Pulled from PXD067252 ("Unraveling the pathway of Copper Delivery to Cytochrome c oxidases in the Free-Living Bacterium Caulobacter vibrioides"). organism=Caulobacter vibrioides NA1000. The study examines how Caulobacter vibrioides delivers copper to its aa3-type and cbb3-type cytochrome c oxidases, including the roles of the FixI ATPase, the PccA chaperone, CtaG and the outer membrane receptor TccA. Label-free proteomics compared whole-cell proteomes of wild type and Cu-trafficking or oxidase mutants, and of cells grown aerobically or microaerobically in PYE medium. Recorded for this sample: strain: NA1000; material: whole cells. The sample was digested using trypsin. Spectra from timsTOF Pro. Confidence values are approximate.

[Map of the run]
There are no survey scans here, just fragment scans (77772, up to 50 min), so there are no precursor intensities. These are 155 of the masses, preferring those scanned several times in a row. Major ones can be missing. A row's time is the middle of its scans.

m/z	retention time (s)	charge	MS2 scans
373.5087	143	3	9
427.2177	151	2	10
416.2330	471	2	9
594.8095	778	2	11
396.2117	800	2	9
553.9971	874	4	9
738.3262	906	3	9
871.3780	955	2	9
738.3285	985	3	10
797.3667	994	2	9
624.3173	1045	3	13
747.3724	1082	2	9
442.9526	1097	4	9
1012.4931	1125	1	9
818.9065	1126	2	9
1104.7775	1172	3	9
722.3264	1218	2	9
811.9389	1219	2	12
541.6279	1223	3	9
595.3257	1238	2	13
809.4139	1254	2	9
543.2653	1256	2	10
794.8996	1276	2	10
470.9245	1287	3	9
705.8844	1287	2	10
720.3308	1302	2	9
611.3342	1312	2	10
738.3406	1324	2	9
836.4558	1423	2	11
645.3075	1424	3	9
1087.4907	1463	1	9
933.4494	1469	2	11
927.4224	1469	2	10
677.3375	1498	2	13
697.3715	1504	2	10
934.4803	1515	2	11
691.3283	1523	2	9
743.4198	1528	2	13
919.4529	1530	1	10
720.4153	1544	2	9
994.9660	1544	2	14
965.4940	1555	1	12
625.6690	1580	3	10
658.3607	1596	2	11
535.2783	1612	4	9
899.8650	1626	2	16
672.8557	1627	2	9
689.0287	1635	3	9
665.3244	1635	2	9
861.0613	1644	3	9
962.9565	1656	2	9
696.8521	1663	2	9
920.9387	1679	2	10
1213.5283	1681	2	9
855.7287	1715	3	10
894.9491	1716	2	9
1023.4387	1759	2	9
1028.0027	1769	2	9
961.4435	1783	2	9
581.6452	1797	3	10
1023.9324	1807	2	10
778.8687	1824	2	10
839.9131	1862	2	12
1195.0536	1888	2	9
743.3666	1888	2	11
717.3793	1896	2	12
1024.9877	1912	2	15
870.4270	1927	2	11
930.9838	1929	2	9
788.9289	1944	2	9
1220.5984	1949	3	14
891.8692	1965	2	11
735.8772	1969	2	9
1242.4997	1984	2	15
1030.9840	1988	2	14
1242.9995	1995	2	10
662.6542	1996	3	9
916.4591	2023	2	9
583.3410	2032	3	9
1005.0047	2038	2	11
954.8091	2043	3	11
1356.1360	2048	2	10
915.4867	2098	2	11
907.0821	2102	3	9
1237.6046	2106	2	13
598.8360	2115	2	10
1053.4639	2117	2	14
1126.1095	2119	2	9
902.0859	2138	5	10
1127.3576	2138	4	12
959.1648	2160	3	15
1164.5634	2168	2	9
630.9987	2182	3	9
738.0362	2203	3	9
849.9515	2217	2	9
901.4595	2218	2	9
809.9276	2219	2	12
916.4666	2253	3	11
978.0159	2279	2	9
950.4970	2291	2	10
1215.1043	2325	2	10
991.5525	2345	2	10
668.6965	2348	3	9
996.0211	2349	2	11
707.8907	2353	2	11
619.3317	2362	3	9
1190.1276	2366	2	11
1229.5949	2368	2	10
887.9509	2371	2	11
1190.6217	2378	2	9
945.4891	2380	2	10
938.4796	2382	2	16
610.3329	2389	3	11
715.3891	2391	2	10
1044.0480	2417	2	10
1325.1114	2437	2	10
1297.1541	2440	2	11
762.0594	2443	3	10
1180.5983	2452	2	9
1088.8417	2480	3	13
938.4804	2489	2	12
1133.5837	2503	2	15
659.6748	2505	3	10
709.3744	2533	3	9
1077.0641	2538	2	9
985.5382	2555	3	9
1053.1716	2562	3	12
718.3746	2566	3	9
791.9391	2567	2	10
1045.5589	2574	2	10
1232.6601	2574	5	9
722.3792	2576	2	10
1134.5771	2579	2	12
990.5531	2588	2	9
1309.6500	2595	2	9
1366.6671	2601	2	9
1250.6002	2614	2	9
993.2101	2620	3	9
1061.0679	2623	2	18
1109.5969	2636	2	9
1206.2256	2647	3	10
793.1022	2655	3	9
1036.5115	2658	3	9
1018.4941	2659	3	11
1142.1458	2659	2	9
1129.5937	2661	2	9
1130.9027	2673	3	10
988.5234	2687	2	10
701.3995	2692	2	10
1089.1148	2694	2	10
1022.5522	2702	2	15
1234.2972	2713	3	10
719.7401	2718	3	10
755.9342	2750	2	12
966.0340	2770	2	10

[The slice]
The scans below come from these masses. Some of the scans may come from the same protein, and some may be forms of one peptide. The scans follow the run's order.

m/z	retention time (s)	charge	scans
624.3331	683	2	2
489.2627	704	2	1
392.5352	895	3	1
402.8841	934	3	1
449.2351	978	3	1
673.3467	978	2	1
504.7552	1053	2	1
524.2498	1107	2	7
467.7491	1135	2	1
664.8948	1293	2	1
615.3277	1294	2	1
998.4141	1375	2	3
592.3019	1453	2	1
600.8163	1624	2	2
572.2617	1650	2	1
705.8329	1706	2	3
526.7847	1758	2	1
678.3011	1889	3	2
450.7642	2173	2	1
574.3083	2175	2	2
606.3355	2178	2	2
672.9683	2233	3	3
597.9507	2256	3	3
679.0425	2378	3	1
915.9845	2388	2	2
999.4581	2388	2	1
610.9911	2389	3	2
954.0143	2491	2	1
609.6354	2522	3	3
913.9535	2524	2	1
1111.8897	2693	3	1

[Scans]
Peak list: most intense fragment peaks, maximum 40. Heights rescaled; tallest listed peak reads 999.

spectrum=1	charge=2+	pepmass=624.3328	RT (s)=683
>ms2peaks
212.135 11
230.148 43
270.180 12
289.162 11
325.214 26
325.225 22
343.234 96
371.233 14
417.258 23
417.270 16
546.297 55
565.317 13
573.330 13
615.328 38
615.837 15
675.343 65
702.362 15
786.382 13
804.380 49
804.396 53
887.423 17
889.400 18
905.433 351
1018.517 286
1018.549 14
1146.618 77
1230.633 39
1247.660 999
Best hit: TKLTEEEKNR (99%)
From: Alpha-S2-casein (CSN1S2, P02663, Bos taurus), a common contaminant
Fragment assignments: 212.135: b2-H2O, 230.148: b2, 289.162: y2, 325.225: b3-H2O, 343.234: b3, 417.258: y3, 546.297: y4, 573.330: b5, 615.328: parent-H2O(2+), 675.343: y5, 702.362: b6, 786.382: y6-H2O, 804.380: y6, 887.423: y7-H2O, 905.433: y7, 1018.517: y8, 1146.618: y9, 1247.660: parent

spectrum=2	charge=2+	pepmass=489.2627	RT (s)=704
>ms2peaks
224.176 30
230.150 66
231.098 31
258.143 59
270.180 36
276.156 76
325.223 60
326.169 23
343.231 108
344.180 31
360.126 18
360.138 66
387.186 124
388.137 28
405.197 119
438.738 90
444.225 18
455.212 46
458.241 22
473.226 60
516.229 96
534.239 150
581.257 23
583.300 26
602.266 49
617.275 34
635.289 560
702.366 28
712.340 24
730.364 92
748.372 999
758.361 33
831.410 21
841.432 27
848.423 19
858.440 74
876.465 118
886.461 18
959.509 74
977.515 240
Relative to scan 1, this peptide measures about 270.14 Da lighter. Shared peaks include that scan's b2, b3 and b6. Shifted by that mass: scan 1's y4 to 276.156 (y2 here), y5 to 405.197 (y3 here), y6 to 534.239 (y4 here), y7 to 635.289 (y5 here), y8 to 748.372 (y6 here).
Best hit: TKLTEEEK (99%)
From: Alpha-S2-casein (CSN1S2, P02663, Bos taurus), a common contaminant
Fragment assignments: 230.150: b2, 231.098: int. TE, 258.143: y2-H2O, 276.156: y2, 325.223: b3-H2O, 326.169: int. LTE-H2O, 343.231: b3, 344.180: int. LTE, 360.138: int. TEE, 387.186: y3-H2O, 388.137: int. EEE, 405.197: y3, 438.738: y7(2+), 473.226: int. LTEE, 516.229: y4-H2O, 534.239: y4, 617.275: y5-H2O, 635.289: y5, 702.366: b6, 730.364: y6-H2O, 748.372: y6, 831.410: b7, 876.465: y7, 977.515: parent

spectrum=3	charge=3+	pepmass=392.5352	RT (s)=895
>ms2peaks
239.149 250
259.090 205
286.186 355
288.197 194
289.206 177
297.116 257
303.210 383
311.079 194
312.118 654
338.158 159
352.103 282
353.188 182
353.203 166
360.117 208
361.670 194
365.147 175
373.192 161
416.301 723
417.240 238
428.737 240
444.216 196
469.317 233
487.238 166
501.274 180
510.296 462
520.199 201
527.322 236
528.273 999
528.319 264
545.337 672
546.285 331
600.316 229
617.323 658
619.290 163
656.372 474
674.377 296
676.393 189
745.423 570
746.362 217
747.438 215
Best hit: TEAEAEELRK (99%)
From: Sec-independent protein translocase protein TatA (tatA, B8GX57)
Fragment assignments: 286.186: y2-NH3, 303.210: y2, 416.301: y3, 428.737: y7-H2O(2+), 527.322: y4-H2O, 528.273: int. EELR, 528.319: y4-NH3, 545.337: y4, 656.372: y5-H2O, 674.377: y5, 745.423: y6

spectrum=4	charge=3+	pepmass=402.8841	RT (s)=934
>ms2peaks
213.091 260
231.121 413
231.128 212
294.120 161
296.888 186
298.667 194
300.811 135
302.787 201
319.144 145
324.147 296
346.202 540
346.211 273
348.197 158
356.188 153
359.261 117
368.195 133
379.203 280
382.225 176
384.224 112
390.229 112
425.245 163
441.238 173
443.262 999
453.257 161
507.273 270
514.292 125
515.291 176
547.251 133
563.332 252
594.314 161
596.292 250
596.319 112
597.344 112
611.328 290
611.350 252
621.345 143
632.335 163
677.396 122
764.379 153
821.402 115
Best hit: SGKHWPAPAGAK (90%)
From: Succinate dehydrogenase iron-sulfur subunit (CCNA_03641, A0A0H3CC40)
Fragment assignments: 346.211: y4, 443.262: y5, 514.292: y6, 594.314: y7-NH3, 596.292: b5, 611.350: y7, 764.379: b7

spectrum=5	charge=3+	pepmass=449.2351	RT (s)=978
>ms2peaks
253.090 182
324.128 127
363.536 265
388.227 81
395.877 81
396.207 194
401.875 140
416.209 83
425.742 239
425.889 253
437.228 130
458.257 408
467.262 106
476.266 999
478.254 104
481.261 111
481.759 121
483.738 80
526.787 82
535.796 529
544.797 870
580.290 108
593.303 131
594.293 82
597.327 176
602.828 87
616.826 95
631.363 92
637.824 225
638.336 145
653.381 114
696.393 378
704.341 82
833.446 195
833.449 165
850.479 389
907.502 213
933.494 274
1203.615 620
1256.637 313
Best hit: AADHTHVRPWR (99%)
From: 4-hydroxy-3-methylbut-2-en-1-yl diphosphate synthase (flavodoxin) (ispG, Q9A9W0)
Fragment assignments: 324.128: int. ADH, 363.536: y8(3+), 401.875: y9(3+), 425.742: y6(2+), 458.257: y3, 467.262: y7-H2O(2+), 476.266: y7(2+), 535.796: y8-H2O(2+), 544.797: y8(2+), 593.303: y9-H2O(2+), 597.327: y4-NH3, 637.824: y10(2+), 696.393: y5-NH3, 833.449: y6-NH3, 850.479: y6, 1203.615: y9, 1256.637: y10-H2O

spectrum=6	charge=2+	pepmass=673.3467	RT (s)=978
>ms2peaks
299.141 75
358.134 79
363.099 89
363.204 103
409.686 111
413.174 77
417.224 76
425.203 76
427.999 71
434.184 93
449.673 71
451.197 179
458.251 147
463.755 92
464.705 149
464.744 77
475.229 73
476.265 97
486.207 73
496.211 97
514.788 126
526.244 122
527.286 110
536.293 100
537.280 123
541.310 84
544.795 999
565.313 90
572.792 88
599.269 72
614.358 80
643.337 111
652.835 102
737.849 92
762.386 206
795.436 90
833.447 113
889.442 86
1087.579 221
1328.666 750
Same neutral mass as scan 5, in a different charge state and at about the same time. Recurring here: that scan's y3, y7(2+) and y8(2+).
Best hit: AADHTHVRPWR (99%)
From: 4-hydroxy-3-methylbut-2-en-1-yl diphosphate synthase (flavodoxin) (ispG, Q9A9W0)
Fragment assignments: 417.224: y6-NH3(2+), 458.251: y3, 476.265: y7(2+), 496.211: b5, 536.293: y8-NH3(2+), 544.795: y8(2+), 614.358: y4, 833.447: y6-NH3

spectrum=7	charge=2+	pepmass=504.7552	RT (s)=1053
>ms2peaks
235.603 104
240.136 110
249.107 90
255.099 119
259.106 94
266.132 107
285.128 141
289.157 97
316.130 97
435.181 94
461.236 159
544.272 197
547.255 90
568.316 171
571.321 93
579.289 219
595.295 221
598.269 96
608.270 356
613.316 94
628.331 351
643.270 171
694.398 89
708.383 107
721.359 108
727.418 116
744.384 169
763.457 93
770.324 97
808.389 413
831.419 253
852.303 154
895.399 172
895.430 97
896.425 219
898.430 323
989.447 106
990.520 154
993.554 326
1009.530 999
Best hit: LSSIM[Oxidation]GDAAK (99%)
From: Sec-independent protein translocase protein TatA (tatA, B8GX57)
Fragment assignments: 461.236: y5, 544.272: y6-CH4SO, 608.270: y6, 721.359: y7, 808.389: y8, 831.419: y9-CH4SO, 895.430: y9

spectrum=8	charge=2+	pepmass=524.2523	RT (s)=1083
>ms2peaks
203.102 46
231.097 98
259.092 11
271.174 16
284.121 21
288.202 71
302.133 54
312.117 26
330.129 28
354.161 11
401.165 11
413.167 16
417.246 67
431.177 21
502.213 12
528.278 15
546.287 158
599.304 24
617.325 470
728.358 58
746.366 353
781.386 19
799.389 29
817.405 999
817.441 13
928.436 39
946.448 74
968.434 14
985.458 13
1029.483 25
Relative to scan 3, the neutral mass is about 128.09 Da lighter. Moved by the same mass: scan 3's y3 to 288.202 (y2 here), y4 to 417.246 (y3 here), y5 to 546.287 (y4 here), y6 to 617.325 (y5 here).
Best hit: TEAEAEELR (99%)
From: Sec-independent protein translocase protein TatA (tatA, B8GX57)
Fragment assignments: 203.102: a2, 231.097: b2, 259.092: int. EE, 271.174: y2-NH3, 284.121: b3-H2O, 288.202: y2, 302.133: b3, 312.117: int. EAE-H2O, 330.129: int. EAE, 401.165: int. EAEA, 413.167: b4-H2O, 417.246: y3, 431.177: b4, 502.213: b5, 528.278: y4-H2O, 546.287: y4, 617.325: y5, 728.358: y6-H2O, 746.366: y6, 799.389: y7-H2O, 817.405: y7, 928.436: y8-H2O, 946.448: y8

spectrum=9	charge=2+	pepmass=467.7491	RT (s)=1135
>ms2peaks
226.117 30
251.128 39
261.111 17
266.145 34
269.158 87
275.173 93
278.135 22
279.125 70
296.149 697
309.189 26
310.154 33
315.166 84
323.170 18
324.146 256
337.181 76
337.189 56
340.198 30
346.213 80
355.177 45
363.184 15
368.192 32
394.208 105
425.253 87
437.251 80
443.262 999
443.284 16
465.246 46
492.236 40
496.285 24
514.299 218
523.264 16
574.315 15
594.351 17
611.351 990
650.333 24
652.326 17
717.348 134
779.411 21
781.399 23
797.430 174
Compared with scan 4, the neutral mass is about 272.15 Da lighter. Shared peaks include that scan's y5, y6 and y7. Moved by the same mass: that scan's b5 to 324.146 (b2 here), b7 to 492.236 (b4 here).
Best hit: HWPAPAGAK (99%)
From: Succinate dehydrogenase iron-sulfur subunit (CCNA_03641, A0A0H3CC40)
Fragment assignments: 226.117: int. PAG, 275.173: y3, 296.149: a2, 324.146: b2, 337.189: int. PAPA, 355.177: int. WPA, 394.208: int. PAPAG, 443.262: y5, 465.246: int. PAPAGA, 492.236: b4, 514.299: y6, 611.351: y7, 717.348: b7, 797.430: y8

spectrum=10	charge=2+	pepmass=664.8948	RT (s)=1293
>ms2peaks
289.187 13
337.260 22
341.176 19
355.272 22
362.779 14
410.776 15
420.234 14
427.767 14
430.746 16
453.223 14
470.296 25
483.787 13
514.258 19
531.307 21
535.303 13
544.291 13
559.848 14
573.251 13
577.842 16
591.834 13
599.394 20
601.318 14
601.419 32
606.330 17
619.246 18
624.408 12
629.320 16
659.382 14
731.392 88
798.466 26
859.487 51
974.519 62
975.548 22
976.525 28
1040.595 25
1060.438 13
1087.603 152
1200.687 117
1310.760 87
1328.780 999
Best hit: KIIDKAELEAAK (99%)
From: ABC transporter ATP-binding protein (CCNA_03681, A0A0H3CDR3)
Fragment assignments: 289.187: y3, 337.260: b3-H2O, 355.272: b3, 470.296: b4, 531.307: y5, 535.303: y10-H2O(2+), 591.834: b11(2+), 731.392: y7, 798.466: b7, 859.487: y8, 974.519: y9, 1040.595: b9, 1087.603: y10, 1200.687: y11, 1328.780: parent

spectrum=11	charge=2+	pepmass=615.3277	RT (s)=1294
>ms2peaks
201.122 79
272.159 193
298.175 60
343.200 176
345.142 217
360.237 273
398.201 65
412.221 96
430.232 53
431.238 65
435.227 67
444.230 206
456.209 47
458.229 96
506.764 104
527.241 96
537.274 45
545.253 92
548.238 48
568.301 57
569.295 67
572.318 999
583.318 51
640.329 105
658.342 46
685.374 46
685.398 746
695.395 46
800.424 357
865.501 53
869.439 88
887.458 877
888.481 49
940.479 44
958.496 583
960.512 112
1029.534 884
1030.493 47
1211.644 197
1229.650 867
Best hit: SLAASDLPDGKR (99%)
From: Conserved hypothetical cytosolic protein (CCNA_01109, A0A0H3C8N6)
Fragment assignments: 201.122: b2, 272.159: b3, 343.200: b4, 345.142: int. AASD, 360.237: y3, 398.201: int. PDGK, 412.221: b5-H2O, 430.232: b5, 435.227: y8-H2O(2+), 444.230: y8(2+), 458.229: y4-NH3, 506.764: y10-NH3(2+), 527.241: b6-H2O, 545.253: b6, 572.318: y5, 640.329: b7-H2O, 658.342: b7, 685.398: y6, 800.424: y7, 869.439: y8-H2O, 887.458: y8, 940.479: y9-H2O, 958.496: y9, 1029.534: y10, 1229.650: parent
Probably co-isolated: SM[Oxidation]EALIHHFK, charge 2, m/z 614.81; its peaks: 431.238: y3, 548.238: b5, 568.301: y4, 865.501: y7

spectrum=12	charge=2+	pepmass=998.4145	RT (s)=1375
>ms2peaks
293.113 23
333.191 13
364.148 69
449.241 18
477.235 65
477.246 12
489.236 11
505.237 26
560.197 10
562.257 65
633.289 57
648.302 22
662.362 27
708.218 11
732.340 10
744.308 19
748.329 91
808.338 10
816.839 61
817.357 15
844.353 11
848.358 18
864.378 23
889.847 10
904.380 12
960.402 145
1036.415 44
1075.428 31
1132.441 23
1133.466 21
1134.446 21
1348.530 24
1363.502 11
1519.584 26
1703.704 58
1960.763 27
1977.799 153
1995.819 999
Best hit: YEALGNTDGDPDDAGGDSAR (99%)
From: Conserved hypothetical cytosolic protein (CCNA_01109, A0A0H3C8N6)
Fragment assignments: 293.113: b2, 333.191: y3, 364.148: b3, 449.241: a4, 477.235: b4, 505.237: y5, 562.257: y6, 633.289: y7, 648.302: b6, 748.329: y8, 808.338: y17-NH3(2+), 816.839: y17(2+), 864.378: b8, 904.380: b9-NH3, 960.402: y10, 1036.415: b10, 1075.428: y11, 1132.441: y12, 1133.466: b11, 1348.530: y14, 1363.502: b13, 1519.584: y16, 1703.704: y18, 1995.819: parent

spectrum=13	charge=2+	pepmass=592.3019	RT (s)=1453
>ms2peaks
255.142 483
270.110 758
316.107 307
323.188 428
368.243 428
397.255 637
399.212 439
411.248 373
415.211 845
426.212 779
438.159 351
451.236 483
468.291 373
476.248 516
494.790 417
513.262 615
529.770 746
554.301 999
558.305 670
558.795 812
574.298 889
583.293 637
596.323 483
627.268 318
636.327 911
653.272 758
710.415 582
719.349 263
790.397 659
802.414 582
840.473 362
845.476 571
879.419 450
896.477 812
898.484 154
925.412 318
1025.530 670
Best hit: unknown

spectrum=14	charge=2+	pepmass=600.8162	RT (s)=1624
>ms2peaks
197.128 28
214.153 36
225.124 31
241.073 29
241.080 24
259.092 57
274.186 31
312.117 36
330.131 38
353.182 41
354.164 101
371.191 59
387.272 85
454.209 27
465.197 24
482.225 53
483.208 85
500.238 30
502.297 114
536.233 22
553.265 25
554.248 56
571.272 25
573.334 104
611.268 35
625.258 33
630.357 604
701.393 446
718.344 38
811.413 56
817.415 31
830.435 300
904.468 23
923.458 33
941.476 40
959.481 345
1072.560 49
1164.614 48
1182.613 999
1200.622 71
Best hit: QLEEAGADIVR (99%)
From: 4-hydroxy-3-methylbut-2-en-1-yl diphosphate synthase (flavodoxin) (ispG, Q9A9W0)
Fragment assignments: 214.153: a2, 225.124: b2-NH3, 241.080: int. EE-H2O, 259.092: int. EE, 274.186: y2, 312.117: int. EEA-H2O, 330.131: int. EEA, 353.182: b3-H2O, 354.164: b3-NH3, 371.191: b3, 387.272: y3, 482.225: b4-H2O, 483.208: b4-NH3, 500.238: b4, 502.297: y4, 553.265: b5-H2O, 554.248: b5-NH3, 571.272: b5, 573.334: y5, 611.268: b6-NH3, 630.357: y6, 701.393: y7, 830.435: y8, 941.476: y9-H2O, 959.481: y9, 1072.560: y10, 1200.622: parent

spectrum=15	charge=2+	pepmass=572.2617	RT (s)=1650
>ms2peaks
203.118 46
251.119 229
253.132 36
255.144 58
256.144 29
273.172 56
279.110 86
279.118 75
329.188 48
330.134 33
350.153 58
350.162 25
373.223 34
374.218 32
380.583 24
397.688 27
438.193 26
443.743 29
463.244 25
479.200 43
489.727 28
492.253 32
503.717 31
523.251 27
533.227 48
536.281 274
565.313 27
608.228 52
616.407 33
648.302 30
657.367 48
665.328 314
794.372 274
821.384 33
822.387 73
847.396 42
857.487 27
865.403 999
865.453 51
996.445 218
Best hit: FMAEEYTPR (99%)
From: Conserved hypothetical cytosolic protein (CCNA_01109, A0A0H3C8N6)
Fragment assignments: 251.119: a2, 255.144: y2-NH3, 279.118: b2, 350.153: b3, 373.223: y3, 397.688: y6(2+), 479.200: b4, 489.727: y8-H2O(2+), 536.281: y4, 608.228: b5, 648.302: y5-NH3, 665.328: y5, 794.372: y6, 847.396: y7-H2O, 865.403: y7, 996.445: y8

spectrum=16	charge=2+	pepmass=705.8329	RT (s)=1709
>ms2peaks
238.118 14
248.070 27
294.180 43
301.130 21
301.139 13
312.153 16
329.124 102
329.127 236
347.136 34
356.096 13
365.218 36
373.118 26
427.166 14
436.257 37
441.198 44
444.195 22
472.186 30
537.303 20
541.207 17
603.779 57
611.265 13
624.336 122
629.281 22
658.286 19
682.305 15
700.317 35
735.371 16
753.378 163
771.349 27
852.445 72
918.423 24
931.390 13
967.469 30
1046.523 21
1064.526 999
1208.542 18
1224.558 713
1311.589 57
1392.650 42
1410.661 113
Best hit: VSC[Carbamidomethyl]PDVESTAAFK (99%)
From: 4-hydroxy-3-methylbut-2-en-1-yl diphosphate synthase (flavodoxin) (ispG, Q9A9W0)
Fragment assignments: 248.070: int. SC[Carbamidomethyl], 294.180: y2, 312.153: int. PDV, 329.127: b3-H2O, 347.136: b3, 365.218: y3, 373.118: int. C[Carbamidomethyl]PD, 436.257: y4, 441.198: int. PDVE, 444.195: b4, 472.186: int. C[Carbamidomethyl]PDV, 537.303: y5, 541.207: b5-H2O, 603.779: y11-H2O(2+), 624.336: y6, 629.281: int. PDVEST, 658.286: b6, 735.371: y7-H2O, 753.378: y7, 852.445: y8, 967.469: y9, 1046.523: y10-H2O, 1064.526: y10, 1224.558: y11, 1311.589: y12, 1410.661: parent

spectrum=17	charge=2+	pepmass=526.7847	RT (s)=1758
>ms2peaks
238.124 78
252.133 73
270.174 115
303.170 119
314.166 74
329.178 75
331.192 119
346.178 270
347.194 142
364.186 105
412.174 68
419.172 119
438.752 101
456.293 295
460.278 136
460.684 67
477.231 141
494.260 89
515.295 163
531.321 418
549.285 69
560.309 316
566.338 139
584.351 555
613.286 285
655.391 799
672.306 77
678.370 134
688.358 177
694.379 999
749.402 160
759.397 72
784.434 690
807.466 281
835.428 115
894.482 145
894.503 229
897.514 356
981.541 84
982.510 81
Best hit: ASSLYALEAK (99%)
From: Uncharacterized protein (CC_1095, Q9A999)
Fragment assignments: 329.178: y3-H2O, 347.194: y3, 438.752: y8-H2O(2+), 460.278: y4, 531.321: y5, 688.358: b7-H2O, 694.379: y6, 807.466: y7, 835.428: b8, 894.503: y8, 981.541: y9

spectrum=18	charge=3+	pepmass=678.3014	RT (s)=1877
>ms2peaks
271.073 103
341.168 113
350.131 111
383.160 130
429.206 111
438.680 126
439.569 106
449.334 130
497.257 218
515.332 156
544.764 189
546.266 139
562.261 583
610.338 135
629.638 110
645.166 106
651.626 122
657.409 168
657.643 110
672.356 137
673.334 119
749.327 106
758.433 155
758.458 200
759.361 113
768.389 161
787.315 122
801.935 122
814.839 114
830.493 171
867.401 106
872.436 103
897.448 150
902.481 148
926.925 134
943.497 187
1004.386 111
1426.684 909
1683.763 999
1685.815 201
Best hit: YGEPC[Carbamidomethyl]PDAM[Oxidation]VESALNHAR (90%)
From: 4-hydroxy-3-methylbut-2-en-1-yl diphosphate synthase (flavodoxin) (ispG, Q9A9W0)
Fragment assignments: 350.131: b3, 497.257: y4, 610.338: y5, 897.448: y8, 1426.684: y13, 1683.763: y15

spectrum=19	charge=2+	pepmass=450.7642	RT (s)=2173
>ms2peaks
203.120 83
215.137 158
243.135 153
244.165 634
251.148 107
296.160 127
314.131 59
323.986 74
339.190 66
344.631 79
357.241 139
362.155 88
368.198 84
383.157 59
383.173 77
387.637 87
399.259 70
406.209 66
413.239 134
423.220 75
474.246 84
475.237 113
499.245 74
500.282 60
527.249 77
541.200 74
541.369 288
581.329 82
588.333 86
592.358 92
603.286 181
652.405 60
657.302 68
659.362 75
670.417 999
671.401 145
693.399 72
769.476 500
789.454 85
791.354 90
Best hit: MVELALPK (99%)
From: Succinate dehydrogenase iron-sulfur subunit (CCNA_03641, A0A0H3CC40)
Fragment assignments: 203.120: a2, 215.137: int. EL-CO, 243.135: int. EL, 244.165: y2, 413.239: int. VELA, 541.369: y5, 652.405: y6-H2O, 670.417: y6, 769.476: y7

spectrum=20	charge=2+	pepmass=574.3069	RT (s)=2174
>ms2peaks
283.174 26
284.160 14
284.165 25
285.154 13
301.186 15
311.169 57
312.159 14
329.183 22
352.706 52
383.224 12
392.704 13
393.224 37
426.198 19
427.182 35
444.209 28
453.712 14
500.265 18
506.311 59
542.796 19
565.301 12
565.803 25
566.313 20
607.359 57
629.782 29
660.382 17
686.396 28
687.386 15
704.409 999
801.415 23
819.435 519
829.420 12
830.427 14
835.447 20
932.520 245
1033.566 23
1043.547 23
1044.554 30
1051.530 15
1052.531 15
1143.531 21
Best hit: NTIDPTLAFR (99%)
From: Succinate dehydrogenase iron-sulfur subunit (CCNA_03641, A0A0H3CC40)
Fragment assignments: 301.186: a3, 311.169: b3-H2O, 312.159: b3-NH3, 329.183: b3, 352.706: y6(2+), 393.224: y3, 426.198: b4-H2O, 427.182: b4-NH3, 444.209: b4, 506.311: y4, 565.301: parent-H2O(2+), 607.359: y5, 686.396: y6-H2O, 687.386: y6-NH3, 704.409: y6, 819.435: y7, 932.520: y8, 1033.566: y9

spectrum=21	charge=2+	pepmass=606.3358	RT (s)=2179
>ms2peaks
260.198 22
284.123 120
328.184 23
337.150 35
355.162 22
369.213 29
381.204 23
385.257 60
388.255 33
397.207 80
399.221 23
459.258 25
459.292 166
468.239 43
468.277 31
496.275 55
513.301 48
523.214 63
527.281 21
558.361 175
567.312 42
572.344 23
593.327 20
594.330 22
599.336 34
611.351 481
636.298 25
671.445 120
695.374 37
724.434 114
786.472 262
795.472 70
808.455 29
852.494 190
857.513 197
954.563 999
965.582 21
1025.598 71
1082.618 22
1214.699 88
Best hit: EGAPADLVAQLK (99%)
From: ABC transporter ATP-binding protein (CCNA_03681, A0A0H3CDR3)
Fragment assignments: 260.198: y2, 284.123: int. PAD, 337.150: b4-H2O, 355.162: b4, 388.255: y3, 397.207: int. PADL, 399.221: int. ADLV, 459.292: y4, 496.275: int. PADLV, 513.301: y10(2+), 523.214: b6-H2O, 558.361: y5, 567.312: int. PADLVA, 636.298: b7-H2O, 671.445: y6, 786.472: y7, 857.513: y8, 954.563: y9, 1025.598: y10, 1082.618: y11

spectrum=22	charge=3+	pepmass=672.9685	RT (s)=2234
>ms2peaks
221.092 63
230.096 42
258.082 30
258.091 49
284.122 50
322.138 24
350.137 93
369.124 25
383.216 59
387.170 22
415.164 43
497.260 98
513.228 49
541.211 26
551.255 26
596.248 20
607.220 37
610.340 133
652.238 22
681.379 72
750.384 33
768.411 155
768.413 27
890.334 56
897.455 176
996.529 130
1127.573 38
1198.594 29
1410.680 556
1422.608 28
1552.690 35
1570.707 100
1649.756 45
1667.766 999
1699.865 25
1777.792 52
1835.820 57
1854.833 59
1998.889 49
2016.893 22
Compared with scan 18, this peptide measures about 16.00 Da lighter. Shared peaks include scan 18's b3, y4, y5 and y8. Shifted by that mass: scan 18's y13 to 1410.680, y15 to 1667.766.
Best hit: YGEPC[Carbamidomethyl]PDAMVESALNHAR (99%)
From: 4-hydroxy-3-methylbut-2-en-1-yl diphosphate synthase (flavodoxin) (ispG, Q9A9W0)
Fragment assignments: 221.092: b2, 230.096: int. PC[Carbamidomethyl]-CO, 258.091: int. PC[Carbamidomethyl], 284.122: int. GEP, 322.138: a3, 350.137: b3, 383.216: y3, 415.164: int. PDAM, 497.260: y4, 541.211: int. PC[Carbamidomethyl]PDA, 607.220: b5, 610.340: y5, 681.379: y6, 768.411: y7, 890.334: b8, 897.455: y8, 996.529: y9, 1127.573: y10, 1198.594: y11, 1410.680: y13, 1552.690: y14-H2O, 1570.707: y14, 1649.756: y15-H2O, 1667.766: y15, 1835.820: y17-H2O, 2016.893: parent

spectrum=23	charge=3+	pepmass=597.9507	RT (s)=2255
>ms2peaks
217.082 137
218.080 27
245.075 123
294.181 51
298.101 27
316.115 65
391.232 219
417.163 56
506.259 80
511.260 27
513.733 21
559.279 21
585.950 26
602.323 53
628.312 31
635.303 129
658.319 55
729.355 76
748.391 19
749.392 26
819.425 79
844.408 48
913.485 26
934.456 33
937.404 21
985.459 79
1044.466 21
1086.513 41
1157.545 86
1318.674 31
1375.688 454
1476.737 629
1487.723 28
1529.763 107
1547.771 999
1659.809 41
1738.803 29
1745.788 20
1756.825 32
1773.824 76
Best hit: DEATGDRLDALEDPFK (99%)
From: Succinate dehydrogenase iron-sulfur subunit (CCNA_03641, A0A0H3CC40)
Fragment assignments: 217.082: a2, 245.075: b2, 294.181: y2, 298.101: b3-H2O, 316.115: b3, 391.232: y3, 417.163: b4, 506.259: y4, 513.733: b10-H2O(2+), 602.323: y10(2+), 635.303: y5, 748.391: y6, 819.425: y7, 934.456: y8, 1044.466: b10, 1157.545: b11, 1318.674: y11, 1375.688: y12, 1476.737: y13, 1529.763: y14-H2O, 1547.771: y14, 1659.809: y15-NH3

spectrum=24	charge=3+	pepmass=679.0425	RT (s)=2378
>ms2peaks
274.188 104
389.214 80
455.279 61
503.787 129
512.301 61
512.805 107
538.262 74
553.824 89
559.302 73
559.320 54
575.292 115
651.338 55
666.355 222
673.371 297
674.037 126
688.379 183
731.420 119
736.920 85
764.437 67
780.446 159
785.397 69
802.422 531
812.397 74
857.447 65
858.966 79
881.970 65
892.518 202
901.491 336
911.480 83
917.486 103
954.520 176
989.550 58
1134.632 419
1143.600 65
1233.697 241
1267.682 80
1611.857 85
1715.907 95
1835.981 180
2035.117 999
Best hit: KATVEHLLNQVNLWDVR (99%)
From: ABC transporter ATP-binding protein (CCNA_03681, A0A0H3CDR3)
Fragment assignments: 274.188: y2, 389.214: y3, 503.787: b9(2+), 559.302: b10-NH3(2+), 575.292: y4, 666.355: b6, 673.371: parent-NH3(3+), 688.379: y5, 785.397: y6-NH3, 802.422: y6, 858.966: y14-H2O(2+), 892.518: b8, 901.491: y7, 989.550: b9-NH3, 1134.632: b10, 1143.600: y9, 1233.697: b11, 1835.981: y15, 2035.117: parent

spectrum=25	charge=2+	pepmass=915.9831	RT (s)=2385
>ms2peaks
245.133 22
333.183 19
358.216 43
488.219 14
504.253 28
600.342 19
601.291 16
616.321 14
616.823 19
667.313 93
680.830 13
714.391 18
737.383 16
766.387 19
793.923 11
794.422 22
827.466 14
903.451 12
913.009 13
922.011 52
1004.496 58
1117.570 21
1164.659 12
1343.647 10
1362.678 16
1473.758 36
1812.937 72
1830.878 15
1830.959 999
Best hit: MLIIENLTHVYGNGTR (99%)
From: ABC transporter ATP-binding protein (CCNA_03681, A0A0H3CDR3)
Fragment assignments: 245.133: b2, 333.183: y3, 358.216: b3, 504.253: y5, 600.342: b5, 616.321: y11(2+), 616.823: y11(2+) isotope, 667.313: y6, 680.830: y12(2+), 714.391: b6, 737.383: y13(2+), 766.387: y7, 793.923: y14(2+), 827.466: b7, 903.451: y8, 1004.496: y9, 1117.570: y10, 1164.659: b10, 1343.647: y12-NH3, 1473.758: y13, 1830.959: parent

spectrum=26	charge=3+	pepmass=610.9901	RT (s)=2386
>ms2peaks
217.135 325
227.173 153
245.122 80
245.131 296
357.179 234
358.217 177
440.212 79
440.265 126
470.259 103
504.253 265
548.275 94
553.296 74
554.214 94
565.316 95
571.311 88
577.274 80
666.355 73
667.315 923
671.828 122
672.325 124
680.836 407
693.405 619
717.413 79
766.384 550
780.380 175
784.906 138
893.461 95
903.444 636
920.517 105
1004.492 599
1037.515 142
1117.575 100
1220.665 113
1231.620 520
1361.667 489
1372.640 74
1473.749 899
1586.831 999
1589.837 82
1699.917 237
The same neutral mass as scan 25, in a different charge state and at about the same time. Shared peaks include scan 25's y5, y6, y7, y8, y9, y10, y12(2+) and y13.
Best hit: MLIIENLTHVYGNGTR (99%)
From: ABC transporter ATP-binding protein (CCNA_03681, A0A0H3CDR3)
Fragment assignments: 217.135: a2, 245.131: b2, 357.179: int. IEN, 358.217: b3, 470.259: int. IIEN, 504.253: y5, 667.315: y6, 671.828: y12-H2O(2+), 672.325: y12-NH3(2+), 680.836: y12(2+), 766.384: y7, 903.444: y8, 1004.492: y9, 1117.575: y10, 1231.620: y11, 1473.749: y13, 1586.831: y14, 1699.917: y15
Probably co-isolated: HNGGMGLLLSGVPGVPPAR, charge 3, m/z 610.33; its peaks: 440.265: y4, 554.214: b6, 693.405: y7, 780.380: b8, 1037.515: b11

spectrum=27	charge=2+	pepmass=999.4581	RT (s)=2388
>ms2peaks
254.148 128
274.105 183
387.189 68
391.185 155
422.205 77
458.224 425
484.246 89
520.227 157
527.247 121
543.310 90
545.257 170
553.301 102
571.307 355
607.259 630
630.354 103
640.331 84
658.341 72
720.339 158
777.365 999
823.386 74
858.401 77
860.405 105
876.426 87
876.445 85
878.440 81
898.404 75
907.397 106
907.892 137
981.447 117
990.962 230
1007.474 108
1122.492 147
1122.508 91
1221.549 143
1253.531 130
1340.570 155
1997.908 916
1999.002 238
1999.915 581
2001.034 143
Best hit: AISADLSSMDMVGLSEDEK (99%)
From: Conserved hypothetical cytosolic protein (CCNA_01109, A0A0H3C8N6)
Fragment assignments: 254.148: b3-H2O, 274.105: int. SAD, 387.189: int. ISAD, 391.185: y3, 458.224: b5, 520.227: y4, 553.301: b6-H2O, 571.307: b6, 607.259: y5, 640.331: b7-H2O, 658.341: b7, 720.339: y6, 777.365: y7, 858.401: b9-H2O, 876.426: b9, 898.404: y17-H2O(2+), 907.397: y17(2+), 907.892: y17(2+) isotope, 1007.474: y9, 1122.492: b11, 1221.549: b12, 1253.531: y11, 1340.570: y12, 1997.908: parent

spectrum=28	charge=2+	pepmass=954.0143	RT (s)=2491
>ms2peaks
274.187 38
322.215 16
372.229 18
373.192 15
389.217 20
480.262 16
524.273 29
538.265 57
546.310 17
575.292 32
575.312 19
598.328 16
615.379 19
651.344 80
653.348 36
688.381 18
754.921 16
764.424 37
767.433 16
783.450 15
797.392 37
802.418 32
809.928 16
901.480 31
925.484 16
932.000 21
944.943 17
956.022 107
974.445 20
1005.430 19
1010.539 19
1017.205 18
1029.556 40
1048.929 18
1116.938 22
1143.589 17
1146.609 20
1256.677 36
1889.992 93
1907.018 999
Relative to scan 24, the neutral mass is about 128.09 Da lighter. The peaks in common include that scan's y2, y3, y4, y5, y6, y7 and y9. Moved by the same mass: scan 24's b6 to 538.265 (b5 here), b8 to 764.424 (b7 here).
Best hit: ATVEHLLNQVNLWDVR (99%)
From: ABC transporter ATP-binding protein (CCNA_03681, A0A0H3CDR3)
Fragment assignments: 274.187: y2, 389.217: y3, 538.265: b5, 575.292: y4, 651.344: b6, 688.381: y5, 764.424: b7, 802.418: y6, 809.928: y13-NH3(2+), 901.480: y7, 1029.556: y8, 1143.589: y9, 1256.677: y10, 1907.018: parent

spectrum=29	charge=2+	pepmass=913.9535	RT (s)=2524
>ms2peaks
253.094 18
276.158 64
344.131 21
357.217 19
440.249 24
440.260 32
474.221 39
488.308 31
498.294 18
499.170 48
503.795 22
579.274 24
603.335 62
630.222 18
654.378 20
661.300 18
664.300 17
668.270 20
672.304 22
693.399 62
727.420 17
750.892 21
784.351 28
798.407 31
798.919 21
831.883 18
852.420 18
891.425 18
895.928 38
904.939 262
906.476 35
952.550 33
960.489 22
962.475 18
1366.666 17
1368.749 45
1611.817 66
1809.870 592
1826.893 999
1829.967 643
Best hit: QSNEGMIDHIVDLVEK (90%)
From: 4-hydroxy-3-methylbut-2-en-1-yl diphosphate synthase (flavodoxin) (ispG, Q9A9W0)
Fragment assignments: 276.158: y2, 357.217: y3-H2O, 488.308: y4, 499.170: b5-NH3, 603.335: y5, 630.222: b6-NH3, 661.300: b12-H2O(2+), 831.883: b15-H2O(2+), 904.939: parent-H2O(2+), 952.550: y8, 1611.817: y14, 1826.893: parent

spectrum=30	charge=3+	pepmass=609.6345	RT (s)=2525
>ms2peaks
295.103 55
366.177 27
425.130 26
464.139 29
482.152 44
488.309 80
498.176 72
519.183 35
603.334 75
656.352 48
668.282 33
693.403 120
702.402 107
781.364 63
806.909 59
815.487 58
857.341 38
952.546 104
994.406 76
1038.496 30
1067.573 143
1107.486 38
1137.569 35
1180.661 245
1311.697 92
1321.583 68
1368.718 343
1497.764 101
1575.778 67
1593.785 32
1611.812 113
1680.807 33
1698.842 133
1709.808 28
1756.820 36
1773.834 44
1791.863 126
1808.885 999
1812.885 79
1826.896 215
The same neutral mass as scan 29, at another charge and at about the same time. Shared peaks include that scan's y4, y5, y8 and y14.
Best hit: QSNEGMIDHIVDLVEK (99%)
From: 4-hydroxy-3-methylbut-2-en-1-yl diphosphate synthase (flavodoxin) (ispG, Q9A9W0)
Fragment assignments: 366.177: int. IDH, 488.309: y4, 603.334: y5, 656.352: y11(2+), 702.402: y6, 815.487: y7, 857.341: b8-H2O, 952.546: y8, 994.406: b9-H2O, 1067.573: y9, 1107.486: b10-H2O, 1180.661: y10, 1311.697: y11, 1321.583: b12-H2O, 1368.718: y12, 1497.764: y13, 1593.785: y14-H2O, 1611.812: y14, 1698.842: y15, 1826.896: parent

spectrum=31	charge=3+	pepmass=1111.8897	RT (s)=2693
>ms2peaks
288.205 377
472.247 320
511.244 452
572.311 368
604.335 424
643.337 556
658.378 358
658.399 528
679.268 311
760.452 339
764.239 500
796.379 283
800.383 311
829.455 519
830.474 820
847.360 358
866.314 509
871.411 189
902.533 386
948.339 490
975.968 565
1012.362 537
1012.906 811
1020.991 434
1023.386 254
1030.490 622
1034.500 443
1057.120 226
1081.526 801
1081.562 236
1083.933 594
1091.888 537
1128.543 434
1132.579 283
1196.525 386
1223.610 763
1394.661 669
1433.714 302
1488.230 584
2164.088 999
Best hit: VGSVEVGGDAPISVQSM[Oxidation]TNTLTSDAAATLEQIR (60%)
From: 4-hydroxy-3-methylbut-2-en-1-yl diphosphate synthase (flavodoxin) (ispG, Q9A9W0), if the peptide is right
Fragment assignments: 288.205: y2, 472.247: b5, 658.378: y5, 800.383: b9, 830.474: y7, 871.411: b10, 1081.562: b12, 1223.610: y23-NH3(2+)

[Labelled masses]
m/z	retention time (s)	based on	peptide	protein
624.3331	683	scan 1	TKLTEEEKNR	CSN1S2 of Bos taurus, a contaminant
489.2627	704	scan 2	TKLTEEEK	CSN1S2 of Bos taurus, a contaminant
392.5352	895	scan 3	TEAEAEELRK	tatA
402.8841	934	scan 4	SGKHWPAPAGAK	Succinate dehydrogenase iron-sulfur subunit (A0A0H3CC40)
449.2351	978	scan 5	AADHTHVRPWR	ispG
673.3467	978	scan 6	AADHTHVRPWR	ispG
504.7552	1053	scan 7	LSSIM[Oxidation]GDAAK	tatA
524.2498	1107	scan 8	TEAEAEELR	tatA
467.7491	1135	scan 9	HWPAPAGAK	Succinate dehydrogenase iron-sulfur subunit (A0A0H3CC40)
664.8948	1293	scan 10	KIIDKAELEAAK	ABC transporter ATP-binding protein (A0A0H3CDR3)
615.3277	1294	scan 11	SLAASDLPDGKR	Conserved hypothetical cytosolic protein (A0A0H3C8N6)
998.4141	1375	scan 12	YEALGNTDGDPDDAGGDSAR	Conserved hypothetical cytosolic protein (A0A0H3C8N6)
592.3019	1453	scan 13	unknown	-
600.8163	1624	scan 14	QLEEAGADIVR	ispG
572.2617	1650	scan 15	FMAEEYTPR	Conserved hypothetical cytosolic protein (A0A0H3C8N6)
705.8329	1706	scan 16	VSC[Carbamidomethyl]PDVESTAAFK	ispG
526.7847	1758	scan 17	ASSLYALEAK	Uncharacterized protein (Q9A999)
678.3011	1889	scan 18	YGEPC[Carbamidomethyl]PDAM[Oxidation]VESALNHAR	ispG
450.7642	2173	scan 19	MVELALPK	Succinate dehydrogenase iron-sulfur subunit (A0A0H3CC40)
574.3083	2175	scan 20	NTIDPTLAFR	Succinate dehydrogenase iron-sulfur subunit (A0A0H3CC40)
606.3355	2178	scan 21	EGAPADLVAQLK	ABC transporter ATP-binding protein (A0A0H3CDR3)
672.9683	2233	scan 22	YGEPC[Carbamidomethyl]PDAMVESALNHAR	ispG
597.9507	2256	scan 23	DEATGDRLDALEDPFK	Succinate dehydrogenase iron-sulfur subunit (A0A0H3CC40)
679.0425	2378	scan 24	KATVEHLLNQVNLWDVR	ABC transporter ATP-binding protein (A0A0H3CDR3)
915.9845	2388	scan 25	MLIIENLTHVYGNGTR	ABC transporter ATP-binding protein (A0A0H3CDR3)
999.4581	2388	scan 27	AISADLSSMDMVGLSEDEK	Conserved hypothetical cytosolic protein (A0A0H3C8N6)
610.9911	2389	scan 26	MLIIENLTHVYGNGTR	ABC transporter ATP-binding protein (A0A0H3CDR3)
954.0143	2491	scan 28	ATVEHLLNQVNLWDVR	ABC transporter ATP-binding protein (A0A0H3CDR3)
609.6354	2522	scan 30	QSNEGMIDHIVDLVEK	ispG
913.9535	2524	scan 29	QSNEGMIDHIVDLVEK	ispG
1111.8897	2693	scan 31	VGSVEVGGDAPISVQSM[Oxidation]TNTLTSDAAATLEQIR (uncertain)	ispG, if the peptide is right

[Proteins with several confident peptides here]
- Scans 1 and 2: 2 peptides of Alpha-S2-casein (CSN1S2, P02663, Bos taurus), a common contaminant. These scans cover residues 166-175 of its 222 residues.
- Scans 3, 7 and 8: 3 peptides of Sec-independent protein translocase protein TatA (tatA, B8GX57). These scans cover residues 26-35 and 64-73 of its 74 residues.
- Scans 4, 9, 19, 20 and 23: 5 peptides of Succinate dehydrogenase iron-sulfur subunit (CCNA_03641, A0A0H3CC40). These scans cover residues 1-8, 14-25, 68-77 and 209-224 of its 260 residues.
- Scans 5, 6, 14, 16, 18, 22, 29 and 30: 5 peptides of 4-hydroxy-3-methylbut-2-en-1-yl diphosphate synthase (flavodoxin) (ispG, Q9A9W0). These scans cover residues 2-12, 57-80, 156-173 and 347-362 of its 383 residues. Scan 31 may belong here too.
- Scans 10, 21, 24, 25, 26 and 28: 5 peptides of ABC transporter ATP-binding protein (CCNA_03681, A0A0H3CDR3). These scans cover residues 1-16, 111-127, 213-224 and 230-241 of its 294 residues.
- Scans 11, 12, 15 and 27: 4 peptides of Conserved hypothetical cytosolic protein (CCNA_01109, A0A0H3C8N6). These scans cover residues 39-58, 78-96, 244-252 and 256-267 of its 596 residues.